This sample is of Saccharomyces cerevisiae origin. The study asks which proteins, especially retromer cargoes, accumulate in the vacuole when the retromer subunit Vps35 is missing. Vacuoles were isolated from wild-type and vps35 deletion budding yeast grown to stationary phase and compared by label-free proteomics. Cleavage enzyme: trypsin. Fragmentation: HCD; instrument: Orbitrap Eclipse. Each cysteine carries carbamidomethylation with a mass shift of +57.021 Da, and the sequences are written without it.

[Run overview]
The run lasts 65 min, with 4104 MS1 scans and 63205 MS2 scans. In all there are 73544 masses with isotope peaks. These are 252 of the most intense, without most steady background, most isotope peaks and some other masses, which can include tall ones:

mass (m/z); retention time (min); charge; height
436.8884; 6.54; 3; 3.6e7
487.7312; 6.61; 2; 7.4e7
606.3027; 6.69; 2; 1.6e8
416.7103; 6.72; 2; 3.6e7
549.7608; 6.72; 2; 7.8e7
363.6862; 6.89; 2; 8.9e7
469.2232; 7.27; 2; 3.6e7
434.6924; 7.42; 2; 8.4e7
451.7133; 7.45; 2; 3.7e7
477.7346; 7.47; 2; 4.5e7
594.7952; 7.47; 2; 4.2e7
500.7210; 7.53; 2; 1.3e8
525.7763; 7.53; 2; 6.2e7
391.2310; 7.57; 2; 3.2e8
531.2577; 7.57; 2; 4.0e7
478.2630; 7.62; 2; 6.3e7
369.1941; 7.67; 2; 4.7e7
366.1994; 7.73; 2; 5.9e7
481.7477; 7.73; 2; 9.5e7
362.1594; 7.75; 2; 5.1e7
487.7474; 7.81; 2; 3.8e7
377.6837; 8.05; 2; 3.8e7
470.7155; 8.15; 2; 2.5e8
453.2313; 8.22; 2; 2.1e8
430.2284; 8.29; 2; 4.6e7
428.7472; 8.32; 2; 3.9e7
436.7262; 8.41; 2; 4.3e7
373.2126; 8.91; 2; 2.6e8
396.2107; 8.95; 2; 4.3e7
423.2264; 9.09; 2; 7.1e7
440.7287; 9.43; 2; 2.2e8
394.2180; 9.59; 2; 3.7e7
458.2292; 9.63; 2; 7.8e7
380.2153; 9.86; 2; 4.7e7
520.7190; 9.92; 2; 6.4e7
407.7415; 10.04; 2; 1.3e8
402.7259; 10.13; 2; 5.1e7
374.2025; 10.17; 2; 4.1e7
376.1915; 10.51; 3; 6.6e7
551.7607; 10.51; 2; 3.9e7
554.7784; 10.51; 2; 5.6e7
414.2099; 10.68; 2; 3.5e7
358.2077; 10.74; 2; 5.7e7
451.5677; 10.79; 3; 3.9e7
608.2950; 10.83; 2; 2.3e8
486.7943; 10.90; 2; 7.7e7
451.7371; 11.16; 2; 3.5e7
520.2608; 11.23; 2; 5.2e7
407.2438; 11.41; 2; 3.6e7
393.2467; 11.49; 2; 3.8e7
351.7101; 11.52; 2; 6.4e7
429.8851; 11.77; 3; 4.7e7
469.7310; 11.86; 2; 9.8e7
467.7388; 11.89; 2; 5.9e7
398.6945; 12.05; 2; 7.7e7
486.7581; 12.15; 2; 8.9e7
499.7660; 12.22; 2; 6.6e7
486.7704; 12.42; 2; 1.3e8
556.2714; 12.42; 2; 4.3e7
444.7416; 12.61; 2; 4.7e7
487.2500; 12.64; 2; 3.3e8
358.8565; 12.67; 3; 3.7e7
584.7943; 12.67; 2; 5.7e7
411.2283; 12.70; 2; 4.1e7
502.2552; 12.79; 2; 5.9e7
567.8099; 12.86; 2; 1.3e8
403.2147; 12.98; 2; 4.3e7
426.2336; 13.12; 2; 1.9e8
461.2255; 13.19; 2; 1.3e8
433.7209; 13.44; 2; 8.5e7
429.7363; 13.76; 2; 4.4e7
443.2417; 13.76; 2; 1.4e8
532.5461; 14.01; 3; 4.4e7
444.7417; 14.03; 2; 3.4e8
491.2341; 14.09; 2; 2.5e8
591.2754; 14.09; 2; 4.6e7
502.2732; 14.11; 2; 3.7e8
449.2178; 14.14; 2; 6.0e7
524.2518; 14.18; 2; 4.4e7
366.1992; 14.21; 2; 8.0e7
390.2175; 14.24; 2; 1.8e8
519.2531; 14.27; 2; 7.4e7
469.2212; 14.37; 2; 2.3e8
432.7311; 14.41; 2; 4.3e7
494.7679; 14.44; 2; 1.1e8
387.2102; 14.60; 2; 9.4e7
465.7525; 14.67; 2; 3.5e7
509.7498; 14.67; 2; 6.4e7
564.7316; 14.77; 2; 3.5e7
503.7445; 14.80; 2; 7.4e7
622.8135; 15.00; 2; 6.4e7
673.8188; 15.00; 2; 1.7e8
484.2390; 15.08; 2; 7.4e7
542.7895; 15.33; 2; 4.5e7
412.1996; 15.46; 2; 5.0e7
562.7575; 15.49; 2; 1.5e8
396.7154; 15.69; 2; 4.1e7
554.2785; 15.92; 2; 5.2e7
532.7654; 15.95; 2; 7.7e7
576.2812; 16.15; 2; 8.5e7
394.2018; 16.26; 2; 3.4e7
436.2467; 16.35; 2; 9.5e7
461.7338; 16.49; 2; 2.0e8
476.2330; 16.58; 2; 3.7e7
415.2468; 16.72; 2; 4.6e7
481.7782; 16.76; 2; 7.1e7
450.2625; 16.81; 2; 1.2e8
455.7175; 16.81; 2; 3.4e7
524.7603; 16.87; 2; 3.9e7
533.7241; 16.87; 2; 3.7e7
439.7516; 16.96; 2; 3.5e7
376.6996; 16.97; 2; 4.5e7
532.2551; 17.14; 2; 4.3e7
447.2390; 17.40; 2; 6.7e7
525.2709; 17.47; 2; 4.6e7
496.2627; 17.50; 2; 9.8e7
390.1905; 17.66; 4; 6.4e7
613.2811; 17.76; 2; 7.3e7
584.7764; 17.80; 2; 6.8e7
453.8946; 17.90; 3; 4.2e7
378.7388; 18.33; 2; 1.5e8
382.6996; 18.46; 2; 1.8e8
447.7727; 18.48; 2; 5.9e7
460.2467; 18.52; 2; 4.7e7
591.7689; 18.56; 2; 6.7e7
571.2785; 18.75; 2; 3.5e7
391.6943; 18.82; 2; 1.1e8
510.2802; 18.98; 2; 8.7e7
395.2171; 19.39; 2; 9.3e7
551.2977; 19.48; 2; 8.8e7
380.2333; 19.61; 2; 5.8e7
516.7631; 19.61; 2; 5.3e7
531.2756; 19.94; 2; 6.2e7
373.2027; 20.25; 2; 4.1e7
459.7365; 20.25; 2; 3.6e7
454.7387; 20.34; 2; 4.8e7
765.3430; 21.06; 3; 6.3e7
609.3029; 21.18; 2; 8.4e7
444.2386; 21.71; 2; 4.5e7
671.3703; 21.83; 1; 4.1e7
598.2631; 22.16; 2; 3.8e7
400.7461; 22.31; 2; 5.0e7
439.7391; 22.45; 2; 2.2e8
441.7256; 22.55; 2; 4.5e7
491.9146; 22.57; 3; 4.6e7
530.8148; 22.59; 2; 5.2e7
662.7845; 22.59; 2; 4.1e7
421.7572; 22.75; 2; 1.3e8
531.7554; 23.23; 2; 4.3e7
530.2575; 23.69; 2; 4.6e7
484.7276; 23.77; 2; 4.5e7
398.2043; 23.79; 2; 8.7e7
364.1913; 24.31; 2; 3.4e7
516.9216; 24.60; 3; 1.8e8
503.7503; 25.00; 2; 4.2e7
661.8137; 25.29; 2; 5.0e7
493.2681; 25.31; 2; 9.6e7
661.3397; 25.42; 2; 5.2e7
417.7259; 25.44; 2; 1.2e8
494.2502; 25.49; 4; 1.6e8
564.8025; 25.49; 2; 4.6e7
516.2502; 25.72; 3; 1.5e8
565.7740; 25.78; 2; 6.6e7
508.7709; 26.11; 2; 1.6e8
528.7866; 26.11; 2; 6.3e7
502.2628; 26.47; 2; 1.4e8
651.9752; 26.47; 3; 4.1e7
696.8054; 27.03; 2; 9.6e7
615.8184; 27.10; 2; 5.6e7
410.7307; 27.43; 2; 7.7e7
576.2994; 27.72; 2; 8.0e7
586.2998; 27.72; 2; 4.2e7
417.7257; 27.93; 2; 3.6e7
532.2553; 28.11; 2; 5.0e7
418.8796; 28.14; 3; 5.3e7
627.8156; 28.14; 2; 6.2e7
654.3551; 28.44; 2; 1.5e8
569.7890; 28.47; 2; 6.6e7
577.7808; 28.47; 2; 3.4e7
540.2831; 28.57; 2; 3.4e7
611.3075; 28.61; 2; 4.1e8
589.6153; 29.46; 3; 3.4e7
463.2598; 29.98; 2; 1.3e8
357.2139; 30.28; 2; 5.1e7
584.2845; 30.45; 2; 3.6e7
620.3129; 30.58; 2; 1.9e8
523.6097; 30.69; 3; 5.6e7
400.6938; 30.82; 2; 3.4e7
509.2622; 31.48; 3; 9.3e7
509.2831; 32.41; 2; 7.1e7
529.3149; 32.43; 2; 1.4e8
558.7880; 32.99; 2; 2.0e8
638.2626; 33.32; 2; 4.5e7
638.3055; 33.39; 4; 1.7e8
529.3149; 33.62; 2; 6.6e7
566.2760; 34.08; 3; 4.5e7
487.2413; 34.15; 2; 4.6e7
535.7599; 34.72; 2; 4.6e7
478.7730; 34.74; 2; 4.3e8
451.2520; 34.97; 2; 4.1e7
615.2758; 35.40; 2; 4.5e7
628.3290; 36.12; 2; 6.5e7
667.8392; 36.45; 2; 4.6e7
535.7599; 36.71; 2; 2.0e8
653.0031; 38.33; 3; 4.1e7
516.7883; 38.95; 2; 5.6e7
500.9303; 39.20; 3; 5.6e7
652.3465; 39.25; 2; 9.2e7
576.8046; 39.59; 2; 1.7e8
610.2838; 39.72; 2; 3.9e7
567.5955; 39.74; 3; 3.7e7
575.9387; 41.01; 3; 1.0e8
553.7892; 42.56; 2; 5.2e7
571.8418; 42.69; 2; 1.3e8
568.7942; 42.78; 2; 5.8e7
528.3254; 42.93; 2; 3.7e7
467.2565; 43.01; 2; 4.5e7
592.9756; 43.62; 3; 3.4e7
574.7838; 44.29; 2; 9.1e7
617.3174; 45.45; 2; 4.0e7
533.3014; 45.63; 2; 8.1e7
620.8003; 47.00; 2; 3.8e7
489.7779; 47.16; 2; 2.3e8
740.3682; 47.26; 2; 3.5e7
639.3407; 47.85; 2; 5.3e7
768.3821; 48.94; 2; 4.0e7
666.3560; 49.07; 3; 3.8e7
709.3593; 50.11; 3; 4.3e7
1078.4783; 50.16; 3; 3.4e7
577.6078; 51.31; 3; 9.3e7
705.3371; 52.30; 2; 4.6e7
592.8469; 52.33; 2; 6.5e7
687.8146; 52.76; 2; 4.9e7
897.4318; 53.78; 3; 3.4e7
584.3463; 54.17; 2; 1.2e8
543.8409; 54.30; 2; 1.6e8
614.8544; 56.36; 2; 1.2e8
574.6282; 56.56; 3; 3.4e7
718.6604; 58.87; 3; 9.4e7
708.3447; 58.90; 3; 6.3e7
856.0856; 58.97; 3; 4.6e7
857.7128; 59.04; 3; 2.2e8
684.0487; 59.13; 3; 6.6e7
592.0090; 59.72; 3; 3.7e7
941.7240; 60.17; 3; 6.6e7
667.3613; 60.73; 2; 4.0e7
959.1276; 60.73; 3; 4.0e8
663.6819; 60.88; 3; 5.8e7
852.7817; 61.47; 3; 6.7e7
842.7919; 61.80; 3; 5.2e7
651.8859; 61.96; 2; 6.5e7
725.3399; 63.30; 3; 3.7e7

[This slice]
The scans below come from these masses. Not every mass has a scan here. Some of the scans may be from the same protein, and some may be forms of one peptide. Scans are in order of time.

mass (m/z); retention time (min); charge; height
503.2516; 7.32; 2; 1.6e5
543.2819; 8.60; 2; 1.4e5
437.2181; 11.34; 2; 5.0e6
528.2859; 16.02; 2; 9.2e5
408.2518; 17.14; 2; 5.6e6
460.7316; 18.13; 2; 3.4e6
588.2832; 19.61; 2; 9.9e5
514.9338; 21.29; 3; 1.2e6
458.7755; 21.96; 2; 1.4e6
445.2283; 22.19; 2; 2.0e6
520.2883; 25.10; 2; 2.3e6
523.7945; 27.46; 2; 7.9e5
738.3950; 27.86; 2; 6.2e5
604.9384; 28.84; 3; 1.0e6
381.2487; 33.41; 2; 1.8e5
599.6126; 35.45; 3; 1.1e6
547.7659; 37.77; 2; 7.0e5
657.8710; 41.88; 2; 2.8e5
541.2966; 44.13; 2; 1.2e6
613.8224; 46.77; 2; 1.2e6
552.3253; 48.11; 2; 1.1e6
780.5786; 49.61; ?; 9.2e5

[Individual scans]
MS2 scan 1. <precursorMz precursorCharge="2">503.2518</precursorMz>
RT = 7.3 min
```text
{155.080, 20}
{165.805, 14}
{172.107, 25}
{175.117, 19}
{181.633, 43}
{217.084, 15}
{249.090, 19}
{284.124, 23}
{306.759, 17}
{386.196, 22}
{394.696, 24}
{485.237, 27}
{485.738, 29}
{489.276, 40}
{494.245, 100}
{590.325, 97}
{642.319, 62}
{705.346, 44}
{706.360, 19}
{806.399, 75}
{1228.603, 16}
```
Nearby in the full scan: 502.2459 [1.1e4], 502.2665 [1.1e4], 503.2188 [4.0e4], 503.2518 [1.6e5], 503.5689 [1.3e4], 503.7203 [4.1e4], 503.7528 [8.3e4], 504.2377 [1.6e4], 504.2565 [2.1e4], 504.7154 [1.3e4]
Explained peaks:
y1 +R: 175.117
y4 +SNI: 489.276
y5 +T: 590.325
y6 +D: 705.346
y7 +T: 806.399
y7-H2O++: 394.696
b3-NH3: 284.124
a2: 172.107
precursor-H2O++: 494.245
Proposed peptide: QATDTSNIR
Certainty: 99%

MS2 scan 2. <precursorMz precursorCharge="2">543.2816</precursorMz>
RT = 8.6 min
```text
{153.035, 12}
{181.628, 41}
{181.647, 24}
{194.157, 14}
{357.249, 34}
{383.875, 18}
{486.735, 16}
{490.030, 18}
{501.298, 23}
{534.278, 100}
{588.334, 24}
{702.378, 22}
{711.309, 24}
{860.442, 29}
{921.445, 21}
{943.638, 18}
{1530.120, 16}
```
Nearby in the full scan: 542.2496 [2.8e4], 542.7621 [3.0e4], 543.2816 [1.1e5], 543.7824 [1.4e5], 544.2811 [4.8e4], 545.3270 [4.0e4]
Explained peaks:
y3 +PIK: 357.249
y5 +GS: 501.298
y6 +S: 588.334
y7 +N: 702.378
y9 +AS: 860.442
b8-H2O: 711.309
b10-H2O: 921.445
precursor-H2O++: 534.278
Proposed peptide: QPASNSGSPIK
Certainty: 99%

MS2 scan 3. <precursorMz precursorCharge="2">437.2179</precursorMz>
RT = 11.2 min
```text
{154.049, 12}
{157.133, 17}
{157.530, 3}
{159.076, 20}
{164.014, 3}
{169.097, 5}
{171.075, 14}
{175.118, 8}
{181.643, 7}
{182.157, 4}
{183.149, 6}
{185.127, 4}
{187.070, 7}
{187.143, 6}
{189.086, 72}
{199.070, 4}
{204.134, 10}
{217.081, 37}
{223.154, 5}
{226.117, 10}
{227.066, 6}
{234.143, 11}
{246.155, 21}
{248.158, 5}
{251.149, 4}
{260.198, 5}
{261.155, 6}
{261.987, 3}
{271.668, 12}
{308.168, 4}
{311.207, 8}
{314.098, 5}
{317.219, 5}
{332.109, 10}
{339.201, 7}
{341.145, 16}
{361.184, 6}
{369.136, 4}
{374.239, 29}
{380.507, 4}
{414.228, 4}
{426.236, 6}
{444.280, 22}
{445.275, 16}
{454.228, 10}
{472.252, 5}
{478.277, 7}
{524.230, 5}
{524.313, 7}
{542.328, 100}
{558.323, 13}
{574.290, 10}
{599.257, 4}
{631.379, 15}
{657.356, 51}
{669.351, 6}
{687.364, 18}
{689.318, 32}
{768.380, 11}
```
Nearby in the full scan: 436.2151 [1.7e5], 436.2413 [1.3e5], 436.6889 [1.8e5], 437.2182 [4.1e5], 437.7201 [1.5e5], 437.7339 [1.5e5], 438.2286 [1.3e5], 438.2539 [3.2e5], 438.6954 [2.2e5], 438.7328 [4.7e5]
Explained peaks:
y2 +GK: 204.134
y3 +L: 317.219
y4 +G: 374.239
y5 +A: 445.275
y6 +P: 542.328
y6++: 271.668
y7 +D: 657.356
b2 +SE: 217.081
b3 +D: 332.109
y8-H2O: 768.380
b2-H2O: 199.070
b3-H2O: 314.098
a2: 189.086
int(PA): 169.097
int(PAG): 226.117
int(PAGL): 339.201
int(DPAG): 341.145
Proposed peptide: SEDPAGLGK
Certainty: 99%

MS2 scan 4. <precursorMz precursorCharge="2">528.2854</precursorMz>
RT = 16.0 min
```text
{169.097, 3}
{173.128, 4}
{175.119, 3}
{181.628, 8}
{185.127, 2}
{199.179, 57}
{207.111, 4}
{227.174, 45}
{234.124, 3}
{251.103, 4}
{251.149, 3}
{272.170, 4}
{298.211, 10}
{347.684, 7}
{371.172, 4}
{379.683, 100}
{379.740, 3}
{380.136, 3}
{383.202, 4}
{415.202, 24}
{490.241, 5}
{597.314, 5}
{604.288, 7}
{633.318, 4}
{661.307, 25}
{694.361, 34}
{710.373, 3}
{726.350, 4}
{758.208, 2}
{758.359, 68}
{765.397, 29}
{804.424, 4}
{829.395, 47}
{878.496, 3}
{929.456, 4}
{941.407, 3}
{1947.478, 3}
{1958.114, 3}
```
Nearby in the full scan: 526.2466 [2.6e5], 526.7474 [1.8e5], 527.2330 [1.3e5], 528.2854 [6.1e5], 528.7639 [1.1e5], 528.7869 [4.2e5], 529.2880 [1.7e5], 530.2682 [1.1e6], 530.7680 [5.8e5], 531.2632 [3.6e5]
Explained peaks:
y1 +R: 175.119
y2 +P: 272.170
y4 +AM(ox): 490.241
y5 +N: 604.288
y6 +G: 661.307
y7 +P: 758.359
y7++: 379.683
y8 +A: 829.395
y8++: 415.202
b2 +II: 227.174
b3 +A: 298.211
y7-CH4SO: 694.361
y7-CH4SO++: 347.684
y7-NH3++: 371.172
y8-CH4SO: 765.397
y8-CH4SO++: 383.202
a2: 199.179
int(AP): 169.097
int(IA): 185.127
Proposed peptide: IIAPGNAM(ox)PR
Certainty: 99%

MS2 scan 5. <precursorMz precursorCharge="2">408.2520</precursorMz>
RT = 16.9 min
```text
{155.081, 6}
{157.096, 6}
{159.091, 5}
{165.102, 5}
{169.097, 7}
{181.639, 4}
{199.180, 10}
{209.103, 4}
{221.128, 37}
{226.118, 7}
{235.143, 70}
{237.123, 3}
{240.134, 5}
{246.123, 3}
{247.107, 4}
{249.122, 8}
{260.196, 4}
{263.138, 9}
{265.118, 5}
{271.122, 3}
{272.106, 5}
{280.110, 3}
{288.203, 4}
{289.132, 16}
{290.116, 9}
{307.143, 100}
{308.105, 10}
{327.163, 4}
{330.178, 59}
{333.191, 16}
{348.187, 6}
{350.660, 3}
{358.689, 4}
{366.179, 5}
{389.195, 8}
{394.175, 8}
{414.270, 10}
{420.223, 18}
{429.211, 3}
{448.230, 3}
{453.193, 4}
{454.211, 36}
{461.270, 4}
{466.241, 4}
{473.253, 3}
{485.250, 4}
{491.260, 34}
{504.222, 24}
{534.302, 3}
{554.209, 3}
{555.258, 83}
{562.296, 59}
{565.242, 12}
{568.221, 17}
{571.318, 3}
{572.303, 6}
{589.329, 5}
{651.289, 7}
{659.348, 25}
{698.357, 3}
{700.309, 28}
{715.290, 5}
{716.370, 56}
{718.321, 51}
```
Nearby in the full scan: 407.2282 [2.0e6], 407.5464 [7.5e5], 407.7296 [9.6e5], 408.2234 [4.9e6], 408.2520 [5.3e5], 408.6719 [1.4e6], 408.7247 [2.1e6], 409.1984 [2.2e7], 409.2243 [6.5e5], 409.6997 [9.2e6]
Explained peaks:
y3 +SNK: 348.187
y4 +I: 461.270
y5 +Q: 589.329
y3-H2O: 330.178
y5-H2O: 571.318
y5-NH3: 572.303
a2: 199.180
Proposed peptide: LLQISNK
Certainty: 55%
Alternative assignments: another sequence or form (prob. 45%)

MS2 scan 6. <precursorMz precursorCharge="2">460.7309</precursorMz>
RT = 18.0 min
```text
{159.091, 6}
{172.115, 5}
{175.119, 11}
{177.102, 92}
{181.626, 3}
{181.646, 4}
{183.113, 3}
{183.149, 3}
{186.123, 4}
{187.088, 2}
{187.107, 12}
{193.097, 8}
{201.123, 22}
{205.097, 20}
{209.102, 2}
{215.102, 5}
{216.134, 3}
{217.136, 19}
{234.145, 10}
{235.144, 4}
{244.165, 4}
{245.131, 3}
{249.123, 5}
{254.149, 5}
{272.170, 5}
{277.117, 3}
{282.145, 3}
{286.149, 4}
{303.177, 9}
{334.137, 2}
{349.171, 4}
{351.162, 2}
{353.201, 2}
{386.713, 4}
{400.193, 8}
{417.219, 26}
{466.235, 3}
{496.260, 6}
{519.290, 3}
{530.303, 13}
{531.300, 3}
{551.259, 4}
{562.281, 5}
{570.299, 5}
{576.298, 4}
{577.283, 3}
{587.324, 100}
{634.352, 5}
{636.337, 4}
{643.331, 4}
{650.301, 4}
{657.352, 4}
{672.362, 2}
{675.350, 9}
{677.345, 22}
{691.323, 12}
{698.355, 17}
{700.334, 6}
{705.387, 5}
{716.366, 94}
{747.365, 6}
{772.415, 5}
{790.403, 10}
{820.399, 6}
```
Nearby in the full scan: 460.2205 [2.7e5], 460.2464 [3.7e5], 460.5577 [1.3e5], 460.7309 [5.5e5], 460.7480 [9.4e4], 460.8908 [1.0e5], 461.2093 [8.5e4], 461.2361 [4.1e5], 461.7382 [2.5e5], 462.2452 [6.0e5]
Explained peaks:
y1 +R: 175.119
y2 +Q: 303.177
y3 +N: 417.219
y4 +L: 530.303
y5 +G: 587.324
y6 +E: 716.366
b2 +GF: 205.097
b3 +E: 334.137
y2-NH3: 286.149
y3-NH3: 400.193
y5-NH3: 570.299
y6-H2O: 698.355
b2-H2O: 187.088
a2: 177.102
int(FE-CO): 249.123
int(FE): 277.117
Proposed peptide: GFEGLNQR
Certainty: 99%

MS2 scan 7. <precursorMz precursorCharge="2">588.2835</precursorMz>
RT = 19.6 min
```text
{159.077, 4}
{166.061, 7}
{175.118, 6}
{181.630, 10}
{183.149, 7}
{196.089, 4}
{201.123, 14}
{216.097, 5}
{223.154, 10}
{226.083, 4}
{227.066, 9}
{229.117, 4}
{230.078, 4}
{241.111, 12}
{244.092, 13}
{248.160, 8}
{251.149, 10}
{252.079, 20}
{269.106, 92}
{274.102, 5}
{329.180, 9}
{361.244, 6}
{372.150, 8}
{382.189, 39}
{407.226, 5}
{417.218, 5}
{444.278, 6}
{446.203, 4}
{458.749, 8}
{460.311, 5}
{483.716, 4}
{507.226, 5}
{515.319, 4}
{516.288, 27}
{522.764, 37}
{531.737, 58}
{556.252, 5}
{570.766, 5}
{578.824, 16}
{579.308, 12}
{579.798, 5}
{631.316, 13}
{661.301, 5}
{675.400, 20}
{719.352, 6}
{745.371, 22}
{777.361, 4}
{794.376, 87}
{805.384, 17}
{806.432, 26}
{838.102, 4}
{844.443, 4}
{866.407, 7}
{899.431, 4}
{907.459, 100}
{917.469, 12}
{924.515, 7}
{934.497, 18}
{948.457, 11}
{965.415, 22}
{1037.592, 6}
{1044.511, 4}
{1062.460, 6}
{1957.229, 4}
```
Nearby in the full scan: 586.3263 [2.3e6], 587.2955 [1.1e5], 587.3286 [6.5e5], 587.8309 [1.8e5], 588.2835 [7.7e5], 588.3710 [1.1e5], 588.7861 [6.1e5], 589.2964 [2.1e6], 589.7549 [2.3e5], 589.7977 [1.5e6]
Explained peaks:
y1 +R: 175.118
y4 +GGQ: 417.218
y5 +V: 516.288
y6 +D: 631.316
y7 +Y: 794.376
y8 +I: 907.459
y9 +H: 1044.511
y9++: 522.764
b2 +MH: 269.106
b3 +I: 382.189
a2: 241.111
int(HI-CO): 223.154
int(HI): 251.149
Proposed peptide: MHIYDVGGQR
Certainty: 99%

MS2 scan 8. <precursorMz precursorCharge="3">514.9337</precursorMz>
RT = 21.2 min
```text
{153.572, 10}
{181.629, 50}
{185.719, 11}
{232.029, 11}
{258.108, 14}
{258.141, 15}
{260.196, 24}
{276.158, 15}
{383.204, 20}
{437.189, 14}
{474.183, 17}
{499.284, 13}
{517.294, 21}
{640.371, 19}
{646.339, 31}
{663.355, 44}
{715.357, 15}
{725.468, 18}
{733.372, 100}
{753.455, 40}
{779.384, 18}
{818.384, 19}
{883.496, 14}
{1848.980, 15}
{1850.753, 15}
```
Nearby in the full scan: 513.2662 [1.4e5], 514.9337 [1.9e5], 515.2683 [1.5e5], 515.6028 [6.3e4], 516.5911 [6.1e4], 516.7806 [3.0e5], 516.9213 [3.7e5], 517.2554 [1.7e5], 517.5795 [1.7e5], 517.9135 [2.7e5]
Explained peaks:
y2 +IK: 260.196
y4 +QE: 517.294
y5 +E: 646.339
y6 +S: 733.372
y12++: 715.357
b6: 663.355
y4-H2O: 499.284
int(EQ): 258.108
int(HQNG): 437.189
int(SEQE): 474.183
Proposed peptide: ILHQNGFSEQEIK
Certainty: 99%

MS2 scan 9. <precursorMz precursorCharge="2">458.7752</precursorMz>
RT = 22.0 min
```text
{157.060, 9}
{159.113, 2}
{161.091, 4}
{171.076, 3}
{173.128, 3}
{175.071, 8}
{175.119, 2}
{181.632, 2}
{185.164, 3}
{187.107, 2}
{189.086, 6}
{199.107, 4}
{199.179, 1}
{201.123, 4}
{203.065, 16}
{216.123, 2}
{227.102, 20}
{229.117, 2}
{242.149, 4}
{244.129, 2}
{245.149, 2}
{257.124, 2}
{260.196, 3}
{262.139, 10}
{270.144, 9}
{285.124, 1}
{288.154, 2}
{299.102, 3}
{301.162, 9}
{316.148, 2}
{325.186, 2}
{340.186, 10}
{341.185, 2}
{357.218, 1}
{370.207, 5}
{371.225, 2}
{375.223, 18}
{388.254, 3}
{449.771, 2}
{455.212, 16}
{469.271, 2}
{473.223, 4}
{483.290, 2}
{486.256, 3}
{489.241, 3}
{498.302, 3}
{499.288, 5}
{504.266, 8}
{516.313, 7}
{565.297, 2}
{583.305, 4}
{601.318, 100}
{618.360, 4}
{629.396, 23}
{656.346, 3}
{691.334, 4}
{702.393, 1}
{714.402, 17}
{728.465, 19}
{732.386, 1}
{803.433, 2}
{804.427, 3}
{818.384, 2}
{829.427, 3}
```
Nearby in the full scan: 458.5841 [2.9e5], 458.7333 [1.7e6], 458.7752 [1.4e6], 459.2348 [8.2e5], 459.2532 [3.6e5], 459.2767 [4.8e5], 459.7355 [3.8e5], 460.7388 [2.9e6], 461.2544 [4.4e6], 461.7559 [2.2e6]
Explained peaks:
y2 +LK: 260.196
y3 +Q: 388.254
y4 +Q: 516.313
y5 +L: 629.396
y6 +V: 728.465
b2 +ST: 189.086
b3 +V: 288.154
y3-NH3: 371.225
y4-H2O: 498.302
y4-NH3: 499.288
b2-H2O: 171.076
b3-H2O: 270.144
a2: 161.091
precursor-H2O++: 449.771
int(LQQ): 370.207
int(LQQL): 483.290
Proposed peptide: STVLQQLK
Certainty: 99%
Another precursor seems to contribute: SDIPEIDK (2+, m/z 458.73): b2 203.065, y2 262.139, b3 316.148, y3 375.223, y4 504.266, y5 601.318, y6 714.402, y7 829.427

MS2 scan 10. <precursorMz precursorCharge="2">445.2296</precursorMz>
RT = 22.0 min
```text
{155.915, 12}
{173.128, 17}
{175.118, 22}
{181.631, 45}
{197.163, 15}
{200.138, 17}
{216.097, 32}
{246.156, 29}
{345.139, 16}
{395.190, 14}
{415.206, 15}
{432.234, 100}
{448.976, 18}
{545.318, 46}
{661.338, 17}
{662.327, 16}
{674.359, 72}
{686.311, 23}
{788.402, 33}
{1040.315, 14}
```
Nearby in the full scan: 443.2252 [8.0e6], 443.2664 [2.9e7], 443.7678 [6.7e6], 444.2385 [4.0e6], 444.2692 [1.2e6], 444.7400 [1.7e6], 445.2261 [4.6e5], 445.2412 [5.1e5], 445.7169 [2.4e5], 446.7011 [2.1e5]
Explained peaks:
y1 +R: 175.118
y2 +A: 246.156
y3 +W: 432.234
y4 +L: 545.318
y5 +E: 674.359
y6 +N: 788.402
b2 +TN: 216.097
b3 +E: 345.139
y3-NH3: 415.206
Proposed peptide: TNELWAR
Certainty: 99%

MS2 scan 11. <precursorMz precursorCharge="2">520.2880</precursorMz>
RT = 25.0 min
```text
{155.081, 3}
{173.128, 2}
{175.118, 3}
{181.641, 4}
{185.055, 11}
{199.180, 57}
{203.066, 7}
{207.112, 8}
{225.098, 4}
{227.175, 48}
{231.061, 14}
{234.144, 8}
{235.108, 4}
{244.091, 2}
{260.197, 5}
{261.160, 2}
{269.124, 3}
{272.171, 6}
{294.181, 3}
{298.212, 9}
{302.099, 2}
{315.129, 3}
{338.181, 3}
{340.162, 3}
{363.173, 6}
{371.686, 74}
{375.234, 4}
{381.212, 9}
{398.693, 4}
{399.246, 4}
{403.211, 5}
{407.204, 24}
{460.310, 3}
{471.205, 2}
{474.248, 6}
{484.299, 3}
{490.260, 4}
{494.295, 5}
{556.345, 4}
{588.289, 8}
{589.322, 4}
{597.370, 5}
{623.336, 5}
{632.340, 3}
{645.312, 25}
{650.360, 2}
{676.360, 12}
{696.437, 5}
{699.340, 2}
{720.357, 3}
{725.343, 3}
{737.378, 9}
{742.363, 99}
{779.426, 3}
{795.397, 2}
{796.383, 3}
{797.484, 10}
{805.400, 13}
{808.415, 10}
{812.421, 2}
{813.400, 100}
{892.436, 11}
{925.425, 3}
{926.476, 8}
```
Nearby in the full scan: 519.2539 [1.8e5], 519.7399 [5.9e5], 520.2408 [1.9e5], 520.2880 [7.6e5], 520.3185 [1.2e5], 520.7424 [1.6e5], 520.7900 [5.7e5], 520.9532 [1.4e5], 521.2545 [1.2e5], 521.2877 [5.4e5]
Against scan 4, this peptide measures about 15.99 Da lighter. Shared peaks include that scan's b2, b3, y1 and y2. Shifted by that mass, divided by the ion's charge: that scan's y4 to 474.248, y5 to 588.289, y6 to 645.312, y7 to 742.363, y7++ to 371.686.
Explained peaks:
y1 +R: 175.118
y2 +P: 272.171
y3 +M: 403.211
y4 +A: 474.248
y5 +N: 588.289
y6 +G: 645.312
y7 +P: 742.363
y7++: 371.686
y8 +A: 813.400
y8++: 407.204
y9 +I: 926.476
b2 +II: 227.175
b3 +A: 298.212
y7-NH3: 725.343
y7-NH3++: 363.173
y8-NH3++: 398.693
a2: 199.180
int(PG): 155.081
int(PGN): 269.124
int(APGN): 340.162
Proposed peptide: IIAPGNAMPR
Certainty: 99%

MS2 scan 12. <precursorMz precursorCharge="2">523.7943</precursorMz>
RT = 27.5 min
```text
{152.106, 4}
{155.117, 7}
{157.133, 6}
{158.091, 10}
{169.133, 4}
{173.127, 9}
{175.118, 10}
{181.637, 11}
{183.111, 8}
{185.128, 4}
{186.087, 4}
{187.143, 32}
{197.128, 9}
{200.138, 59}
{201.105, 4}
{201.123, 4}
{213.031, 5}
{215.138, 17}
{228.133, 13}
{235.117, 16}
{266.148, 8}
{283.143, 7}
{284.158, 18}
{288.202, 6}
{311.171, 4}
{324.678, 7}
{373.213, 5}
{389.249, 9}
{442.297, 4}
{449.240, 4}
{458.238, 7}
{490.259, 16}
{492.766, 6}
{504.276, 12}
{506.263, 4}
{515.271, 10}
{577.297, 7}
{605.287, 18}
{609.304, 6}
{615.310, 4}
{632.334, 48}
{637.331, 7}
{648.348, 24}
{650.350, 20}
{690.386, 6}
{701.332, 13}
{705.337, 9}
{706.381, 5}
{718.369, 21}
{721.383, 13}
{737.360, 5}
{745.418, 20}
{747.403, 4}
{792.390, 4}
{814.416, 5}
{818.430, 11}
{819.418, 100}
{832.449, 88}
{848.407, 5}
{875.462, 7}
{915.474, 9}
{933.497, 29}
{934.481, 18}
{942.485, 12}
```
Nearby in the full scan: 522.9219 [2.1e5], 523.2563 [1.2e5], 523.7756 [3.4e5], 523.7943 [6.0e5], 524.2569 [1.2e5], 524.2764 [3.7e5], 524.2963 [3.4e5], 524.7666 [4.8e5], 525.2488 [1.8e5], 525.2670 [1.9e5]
Explained peaks:
y1 +R: 175.118
y2 +L: 288.202
y3 +T: 389.249
y4 +D: 504.276
y5 +Q: 632.334
y6 +I: 745.418
y6++: 373.213
y7 +S: 832.449
y8 +T: 933.497
b2 +LT: 215.138
y1-NH3: 158.091
y5-NH3: 615.310
b2-H2O: 197.128
b3-H2O: 284.158
a2: 187.143
Proposed peptide: LTSIQDTLR
Certainty: 99%

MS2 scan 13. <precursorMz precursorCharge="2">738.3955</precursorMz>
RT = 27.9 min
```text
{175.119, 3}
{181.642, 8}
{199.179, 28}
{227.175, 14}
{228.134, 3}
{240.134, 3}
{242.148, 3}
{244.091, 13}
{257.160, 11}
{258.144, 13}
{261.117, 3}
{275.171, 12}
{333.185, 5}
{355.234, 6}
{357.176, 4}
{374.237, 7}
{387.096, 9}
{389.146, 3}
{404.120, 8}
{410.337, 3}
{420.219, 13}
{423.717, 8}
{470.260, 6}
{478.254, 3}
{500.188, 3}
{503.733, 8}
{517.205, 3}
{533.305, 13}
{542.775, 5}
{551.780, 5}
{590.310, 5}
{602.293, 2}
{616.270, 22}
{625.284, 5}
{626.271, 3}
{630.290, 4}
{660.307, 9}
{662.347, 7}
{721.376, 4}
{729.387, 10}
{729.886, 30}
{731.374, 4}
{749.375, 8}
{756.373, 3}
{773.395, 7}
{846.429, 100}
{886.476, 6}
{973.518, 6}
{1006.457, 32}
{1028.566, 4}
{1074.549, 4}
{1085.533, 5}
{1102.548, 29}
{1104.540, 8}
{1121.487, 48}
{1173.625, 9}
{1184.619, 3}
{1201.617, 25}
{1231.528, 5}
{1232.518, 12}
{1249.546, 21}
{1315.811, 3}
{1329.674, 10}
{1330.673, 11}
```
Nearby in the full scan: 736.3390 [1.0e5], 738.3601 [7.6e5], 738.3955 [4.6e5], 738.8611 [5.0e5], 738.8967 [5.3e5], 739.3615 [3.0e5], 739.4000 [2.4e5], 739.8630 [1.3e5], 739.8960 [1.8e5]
Explained peaks:
y2 +QK: 275.171
y3 +V: 374.237
y5 +SE: 590.310
y9: 1028.566
b5: 660.307
b6 +I: 773.395
b7 +I: 886.476
b8 +S: 973.518
b9 +E: 1102.548
b9++: 551.780
b10 +V: 1201.617
b11 +Q: 1329.674
y2-H2O: 257.160
y2-NH3: 258.144
b6-NH3: 756.373
b8-H2O++: 478.254
b9-NH3: 1085.533
b9-H2O++: 542.775
a9: 1074.549
a10: 1173.625
precursor-H2O++: 729.387
precursor-NH3++: 729.886
int(EVQ): 357.176
b11 iso1: 1330.673
Proposed peptide: QYRPDIISEVQK
Certainty: 99%
Another precursor seems to contribute: LLQDCPSELSSAR (2+, m/z 738.36): y1 175.119, b2 227.175, y3 333.185, b3 355.234, y4 420.219, b4 470.260, y5 533.305, b5 630.290, y6 662.347, y7 749.375, y8 846.429, y9 1006.457, y10 1121.487, y11 1249.546

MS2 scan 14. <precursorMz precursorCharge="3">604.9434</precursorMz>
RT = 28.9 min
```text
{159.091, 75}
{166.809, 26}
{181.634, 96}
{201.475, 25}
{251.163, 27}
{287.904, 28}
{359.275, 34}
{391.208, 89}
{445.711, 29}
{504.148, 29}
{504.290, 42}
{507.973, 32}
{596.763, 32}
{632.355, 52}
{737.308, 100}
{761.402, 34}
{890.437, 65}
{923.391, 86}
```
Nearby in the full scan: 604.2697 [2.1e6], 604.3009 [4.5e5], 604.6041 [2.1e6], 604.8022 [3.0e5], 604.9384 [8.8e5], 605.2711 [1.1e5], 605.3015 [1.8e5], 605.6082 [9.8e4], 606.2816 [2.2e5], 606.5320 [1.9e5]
Explained peaks:
y6: 737.308
y7 +W: 923.391
b4: 391.208
b5 +L: 504.290
b6 +Q: 632.355
b7 +E: 761.402
b8 +E: 890.437
imm. W: 159.091
Proposed peptide: PGHVLQEEWDQAM(ox)EK
Certainty: 90%

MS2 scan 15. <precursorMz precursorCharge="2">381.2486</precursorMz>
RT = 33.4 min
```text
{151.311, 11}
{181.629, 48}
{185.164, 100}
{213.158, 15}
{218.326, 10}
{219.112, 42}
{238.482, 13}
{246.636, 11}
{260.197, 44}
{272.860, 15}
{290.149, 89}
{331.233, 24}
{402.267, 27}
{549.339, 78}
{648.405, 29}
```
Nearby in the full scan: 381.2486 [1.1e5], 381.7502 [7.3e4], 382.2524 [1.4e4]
Explained peaks:
y2 +IK: 260.197
y3 +A: 331.233
y4 +A: 402.267
y5 +F: 549.339
y6 +V: 648.405
b2 +LV: 213.158
a2: 185.164
int(FA): 219.112
int(FAA): 290.149
Proposed peptide: LVFAAIK
Certainty: 99%

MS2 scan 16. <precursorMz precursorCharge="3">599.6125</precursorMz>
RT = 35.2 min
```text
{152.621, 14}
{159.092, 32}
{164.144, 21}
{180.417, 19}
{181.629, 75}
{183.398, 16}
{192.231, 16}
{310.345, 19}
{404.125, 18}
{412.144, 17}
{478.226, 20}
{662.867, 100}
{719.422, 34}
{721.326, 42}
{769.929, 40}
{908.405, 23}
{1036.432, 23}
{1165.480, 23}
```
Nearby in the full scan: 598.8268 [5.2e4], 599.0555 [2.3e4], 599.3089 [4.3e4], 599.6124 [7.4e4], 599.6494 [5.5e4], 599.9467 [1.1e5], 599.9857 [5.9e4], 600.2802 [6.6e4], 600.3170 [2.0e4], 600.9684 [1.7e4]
Explained peaks:
y4: 478.226
y6 +DQ: 721.326
y8 +EW: 1036.432
y9 +E: 1165.480
imm. W: 159.092
Proposed peptide: PGHVLQEEWDQAMEK
Certainty: 80%
Alternative assignments: another sequence or form (prob. 20%)

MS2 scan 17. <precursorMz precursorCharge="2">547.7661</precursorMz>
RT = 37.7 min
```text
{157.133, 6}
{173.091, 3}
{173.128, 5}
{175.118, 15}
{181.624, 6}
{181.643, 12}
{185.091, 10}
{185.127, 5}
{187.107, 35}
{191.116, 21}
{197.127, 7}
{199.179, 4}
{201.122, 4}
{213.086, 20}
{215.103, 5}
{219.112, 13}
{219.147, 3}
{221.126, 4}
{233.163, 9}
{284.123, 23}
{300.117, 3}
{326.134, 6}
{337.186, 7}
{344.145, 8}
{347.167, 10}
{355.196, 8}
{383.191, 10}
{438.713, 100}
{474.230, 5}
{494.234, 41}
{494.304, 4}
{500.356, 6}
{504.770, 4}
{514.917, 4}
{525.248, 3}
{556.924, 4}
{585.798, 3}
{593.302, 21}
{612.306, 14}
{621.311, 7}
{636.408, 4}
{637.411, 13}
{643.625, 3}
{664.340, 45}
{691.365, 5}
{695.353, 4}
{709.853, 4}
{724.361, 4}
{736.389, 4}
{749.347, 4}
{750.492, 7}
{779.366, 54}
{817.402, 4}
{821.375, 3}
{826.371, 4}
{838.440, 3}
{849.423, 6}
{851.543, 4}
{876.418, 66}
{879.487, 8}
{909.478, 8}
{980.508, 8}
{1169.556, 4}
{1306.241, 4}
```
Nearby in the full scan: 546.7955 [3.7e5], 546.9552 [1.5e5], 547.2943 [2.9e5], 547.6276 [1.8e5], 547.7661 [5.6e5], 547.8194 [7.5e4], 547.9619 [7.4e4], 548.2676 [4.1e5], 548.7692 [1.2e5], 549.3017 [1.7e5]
Explained peaks:
y1 +R: 175.118
y3 +GD: 347.167
y4 +F: 494.234
y5 +V: 593.302
y6 +A: 664.340
y7 +D: 779.366
y8 +P: 876.418
y8++: 438.713
y9++ +A: 474.230
b2 +FA: 219.112
a2: 191.116
int(PD-CO): 185.091
int(PD): 213.086
int(APD): 284.123
int(PDAV): 383.191
Proposed peptide: FAPDAVFGDR
Certainty: 99%

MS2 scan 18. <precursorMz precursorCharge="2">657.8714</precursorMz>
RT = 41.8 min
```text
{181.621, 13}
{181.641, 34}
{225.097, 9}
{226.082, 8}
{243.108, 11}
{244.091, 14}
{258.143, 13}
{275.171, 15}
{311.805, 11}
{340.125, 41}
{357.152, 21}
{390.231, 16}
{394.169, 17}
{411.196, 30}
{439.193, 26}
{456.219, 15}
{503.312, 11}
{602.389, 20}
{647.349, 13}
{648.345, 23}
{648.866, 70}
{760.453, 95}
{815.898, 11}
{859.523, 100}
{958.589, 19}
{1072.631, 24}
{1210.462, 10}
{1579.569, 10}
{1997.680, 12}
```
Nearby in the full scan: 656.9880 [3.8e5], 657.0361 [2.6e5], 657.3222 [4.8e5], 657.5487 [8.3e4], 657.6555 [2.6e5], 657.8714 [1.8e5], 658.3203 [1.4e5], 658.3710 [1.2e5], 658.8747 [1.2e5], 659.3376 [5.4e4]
Explained peaks:
y4: 390.231
y5 +I: 503.312
y6 +V: 602.389
y8 +SA: 760.453
y9 +V: 859.523
y10 +V: 958.589
y11 +N: 1072.631
b2 +QN: 243.108
b3 +N: 357.152
b4 +V: 456.219
b2-H2O: 225.097
b2-NH3: 226.082
b3-NH3: 340.125
b4-NH3: 439.193
precursor-H2O++: 648.866
int(VSA): 258.143
Proposed peptide: QNNVVSAVIAATK
Certainty: 99%

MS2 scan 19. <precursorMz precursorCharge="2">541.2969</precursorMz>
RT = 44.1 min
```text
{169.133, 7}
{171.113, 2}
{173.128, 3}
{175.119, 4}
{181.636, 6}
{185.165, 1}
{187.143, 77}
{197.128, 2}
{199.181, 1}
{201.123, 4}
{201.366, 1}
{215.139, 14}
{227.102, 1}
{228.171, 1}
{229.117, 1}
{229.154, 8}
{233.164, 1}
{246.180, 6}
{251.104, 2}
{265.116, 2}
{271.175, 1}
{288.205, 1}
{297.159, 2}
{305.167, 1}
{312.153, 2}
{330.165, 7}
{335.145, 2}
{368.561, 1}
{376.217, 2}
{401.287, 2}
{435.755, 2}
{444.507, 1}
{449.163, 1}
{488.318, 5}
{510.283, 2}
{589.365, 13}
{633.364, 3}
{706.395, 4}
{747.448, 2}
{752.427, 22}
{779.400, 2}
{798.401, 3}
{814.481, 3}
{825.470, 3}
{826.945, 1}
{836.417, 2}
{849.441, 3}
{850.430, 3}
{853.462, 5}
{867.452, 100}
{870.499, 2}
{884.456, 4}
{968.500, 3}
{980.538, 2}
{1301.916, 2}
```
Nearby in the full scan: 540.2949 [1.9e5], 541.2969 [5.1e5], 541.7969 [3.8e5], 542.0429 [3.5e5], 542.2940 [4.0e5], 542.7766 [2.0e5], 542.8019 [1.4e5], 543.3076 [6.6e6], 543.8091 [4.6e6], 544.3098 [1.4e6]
Explained peaks:
y1 +R: 175.119
y2 +L: 288.205
y3 +I: 401.287
y4 +S: 488.318
y5 +T: 589.365
y6 +Y: 752.427
y7 +D: 867.452
y8 +I: 980.538
b2 +TI: 215.139
b3 +D: 330.165
y2-NH3: 271.175
y7-H2O: 849.441
y7-NH3: 850.430
b2-H2O: 197.128
b3-H2O: 312.153
a2: 187.143
int(SI-CO): 173.128
int(SI): 201.123
int(ID): 229.117
int(YT): 265.116
Proposed peptide: TIDYTSILR
Certainty: 99%

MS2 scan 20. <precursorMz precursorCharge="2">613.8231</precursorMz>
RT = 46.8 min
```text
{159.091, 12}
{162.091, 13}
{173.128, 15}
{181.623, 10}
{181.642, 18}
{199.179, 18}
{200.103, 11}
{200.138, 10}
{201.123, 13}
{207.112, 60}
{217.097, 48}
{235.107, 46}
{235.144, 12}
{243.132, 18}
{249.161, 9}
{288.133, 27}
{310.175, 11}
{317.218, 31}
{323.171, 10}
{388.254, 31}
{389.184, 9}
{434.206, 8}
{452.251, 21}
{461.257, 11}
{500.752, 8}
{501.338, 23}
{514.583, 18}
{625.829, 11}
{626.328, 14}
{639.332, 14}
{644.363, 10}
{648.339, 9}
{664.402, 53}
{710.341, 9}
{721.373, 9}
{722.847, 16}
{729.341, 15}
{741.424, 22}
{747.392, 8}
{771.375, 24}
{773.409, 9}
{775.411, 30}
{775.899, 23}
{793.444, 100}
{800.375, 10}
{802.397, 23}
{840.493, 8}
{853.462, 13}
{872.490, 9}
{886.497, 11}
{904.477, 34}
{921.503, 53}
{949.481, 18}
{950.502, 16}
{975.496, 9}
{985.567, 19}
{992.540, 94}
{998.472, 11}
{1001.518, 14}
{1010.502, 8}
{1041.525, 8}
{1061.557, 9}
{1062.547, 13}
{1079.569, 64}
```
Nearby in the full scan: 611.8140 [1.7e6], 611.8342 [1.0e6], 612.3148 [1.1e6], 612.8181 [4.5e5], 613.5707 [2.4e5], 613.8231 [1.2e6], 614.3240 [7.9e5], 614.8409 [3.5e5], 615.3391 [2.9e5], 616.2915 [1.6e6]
Explained peaks:
y3 +GLK: 317.218
y4 +A: 388.254
y5 +L: 501.338
y6 +Y: 664.402
y7 +E: 793.444
y8 +Q: 921.503
y8++: 461.257
y9 +A: 992.540
y10 +S: 1079.569
b2 +FS: 235.107
b4 +AQ: 434.206
y8-NH3: 904.477
y8-H2O++: 452.251
y10-H2O: 1061.557
y10-NH3: 1062.547
b2-H2O: 217.097
b3-H2O: 288.133
a2: 207.112
int(AQ): 200.103
Proposed peptide: FSAQEYLAGLK
Certainty: 99%

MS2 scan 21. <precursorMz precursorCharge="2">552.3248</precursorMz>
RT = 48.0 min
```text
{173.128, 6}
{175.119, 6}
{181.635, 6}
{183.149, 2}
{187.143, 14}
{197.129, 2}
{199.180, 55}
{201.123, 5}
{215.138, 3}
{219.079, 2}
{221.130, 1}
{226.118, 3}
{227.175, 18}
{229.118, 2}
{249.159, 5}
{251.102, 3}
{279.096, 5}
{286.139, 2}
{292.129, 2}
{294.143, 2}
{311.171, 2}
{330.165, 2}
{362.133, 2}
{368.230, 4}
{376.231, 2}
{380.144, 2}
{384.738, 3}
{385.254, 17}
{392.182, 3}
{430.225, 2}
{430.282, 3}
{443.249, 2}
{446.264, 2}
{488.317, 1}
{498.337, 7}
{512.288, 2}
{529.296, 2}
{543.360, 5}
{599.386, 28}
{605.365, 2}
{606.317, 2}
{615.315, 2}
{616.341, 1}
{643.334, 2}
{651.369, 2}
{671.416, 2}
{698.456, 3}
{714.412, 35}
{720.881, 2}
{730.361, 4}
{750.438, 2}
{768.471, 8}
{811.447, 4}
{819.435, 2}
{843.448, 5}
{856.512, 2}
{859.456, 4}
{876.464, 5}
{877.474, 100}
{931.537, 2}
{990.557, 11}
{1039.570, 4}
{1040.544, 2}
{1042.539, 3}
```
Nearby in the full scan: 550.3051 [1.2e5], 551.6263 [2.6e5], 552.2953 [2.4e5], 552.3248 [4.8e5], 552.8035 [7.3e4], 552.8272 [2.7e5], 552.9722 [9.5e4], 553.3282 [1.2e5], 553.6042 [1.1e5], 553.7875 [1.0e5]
Explained peaks:
y1 +R: 175.119
y3 +PL: 385.254
y4 +L: 498.337
y5 +T: 599.386
y6 +D: 714.412
y7 +Y: 877.474
y8 +L: 990.557
b2 +LL: 227.175
b5 +YDT: 606.317
y3-NH3: 368.230
y7-H2O: 859.456
a2: 199.180
int(TL-CO): 187.143
int(TL-H2O): 197.129
int(TL): 215.138
int(YD-CO): 251.102
int(YD): 279.096
int(DTL): 330.165
int(YDT-H2O): 362.133
int(YDT): 380.144
int(LYD): 392.182
Proposed peptide: LLYDTLPLR
Certainty: 99%

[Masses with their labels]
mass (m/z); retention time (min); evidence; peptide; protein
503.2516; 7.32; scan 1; QATDTSNIR; GPA2
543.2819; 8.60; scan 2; QPASNSGSPIK; MCM3
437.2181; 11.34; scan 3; SEDPAGLGK; NUP57
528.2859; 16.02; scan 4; IIAPGNAM(ox)PR; VSB1
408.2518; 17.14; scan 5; LLQISNK (uncertain); VSB1, if the peptide is right
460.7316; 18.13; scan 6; GFEGLNQR; NUP57
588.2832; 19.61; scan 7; MHIYDVGGQR; GPA2
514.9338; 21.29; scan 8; ILHQNGFSEQEIK; GPA2
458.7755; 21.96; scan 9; STVLQQLK; GPA2
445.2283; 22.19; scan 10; TNELWAR; NUP57
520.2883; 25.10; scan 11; IIAPGNAMPR; VSB1
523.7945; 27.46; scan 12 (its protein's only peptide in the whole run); LTSIQDTLR; MED7 (rests on one peptide)
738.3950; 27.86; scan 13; QYRPDIISEVQK; VSB1
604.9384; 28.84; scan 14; PGHVLQEEWDQAM(ox)EK; NUP57
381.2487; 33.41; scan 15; LVFAAIK; GPA2
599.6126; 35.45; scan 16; PGHVLQEEWDQAMEK (uncertain); NUP57, if the peptide is right
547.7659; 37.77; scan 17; FAPDAVFGDR; MCM3
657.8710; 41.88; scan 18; QNNVVSAVIAATK; VSB1
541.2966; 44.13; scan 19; TIDYTSILR; RAF1
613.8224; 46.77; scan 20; FSAQEYLAGLK; MCM3
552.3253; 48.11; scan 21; LLYDTLPLR; RAF1
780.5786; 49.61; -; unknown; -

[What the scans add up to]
- Scans 1, 7, 8, 9 and 15: 5 peptides of Guanine nucleotide-binding protein alpha-2 subunit (GPA2, P10823). These scans cover residues 137-157, 292-301 and 419-434 of its 449 residues.
- Scans 2, 17 and 20: 3 peptides of DNA replication licensing factor MCM3 (MCM3, P24279). These scans cover residues 15-24, 774-784 and 943-953 of its 971 residues.
- Scans 3, 6, 10 and 14: 4 peptides of Nucleoporin NUP57 (NUP57, P48837). These scans cover residues 327-341, 354-361 and 447-462 of its 541 residues. Scan 16 may belong here too.
- Scans 4, 11, 13 and 18: 3 peptides of Vacuolar basic amino acid transporter VSB1 (VSB1, P53273). These scans cover residues 805-817, 891-902 and 968-977 of its 1036 residues. Scan 5 may belong here too.
- Scans 19 and 21: 2 peptides of Trans-acting factor D (RAF1, Q06891). These scans cover residues 50-67 of its 181 residues.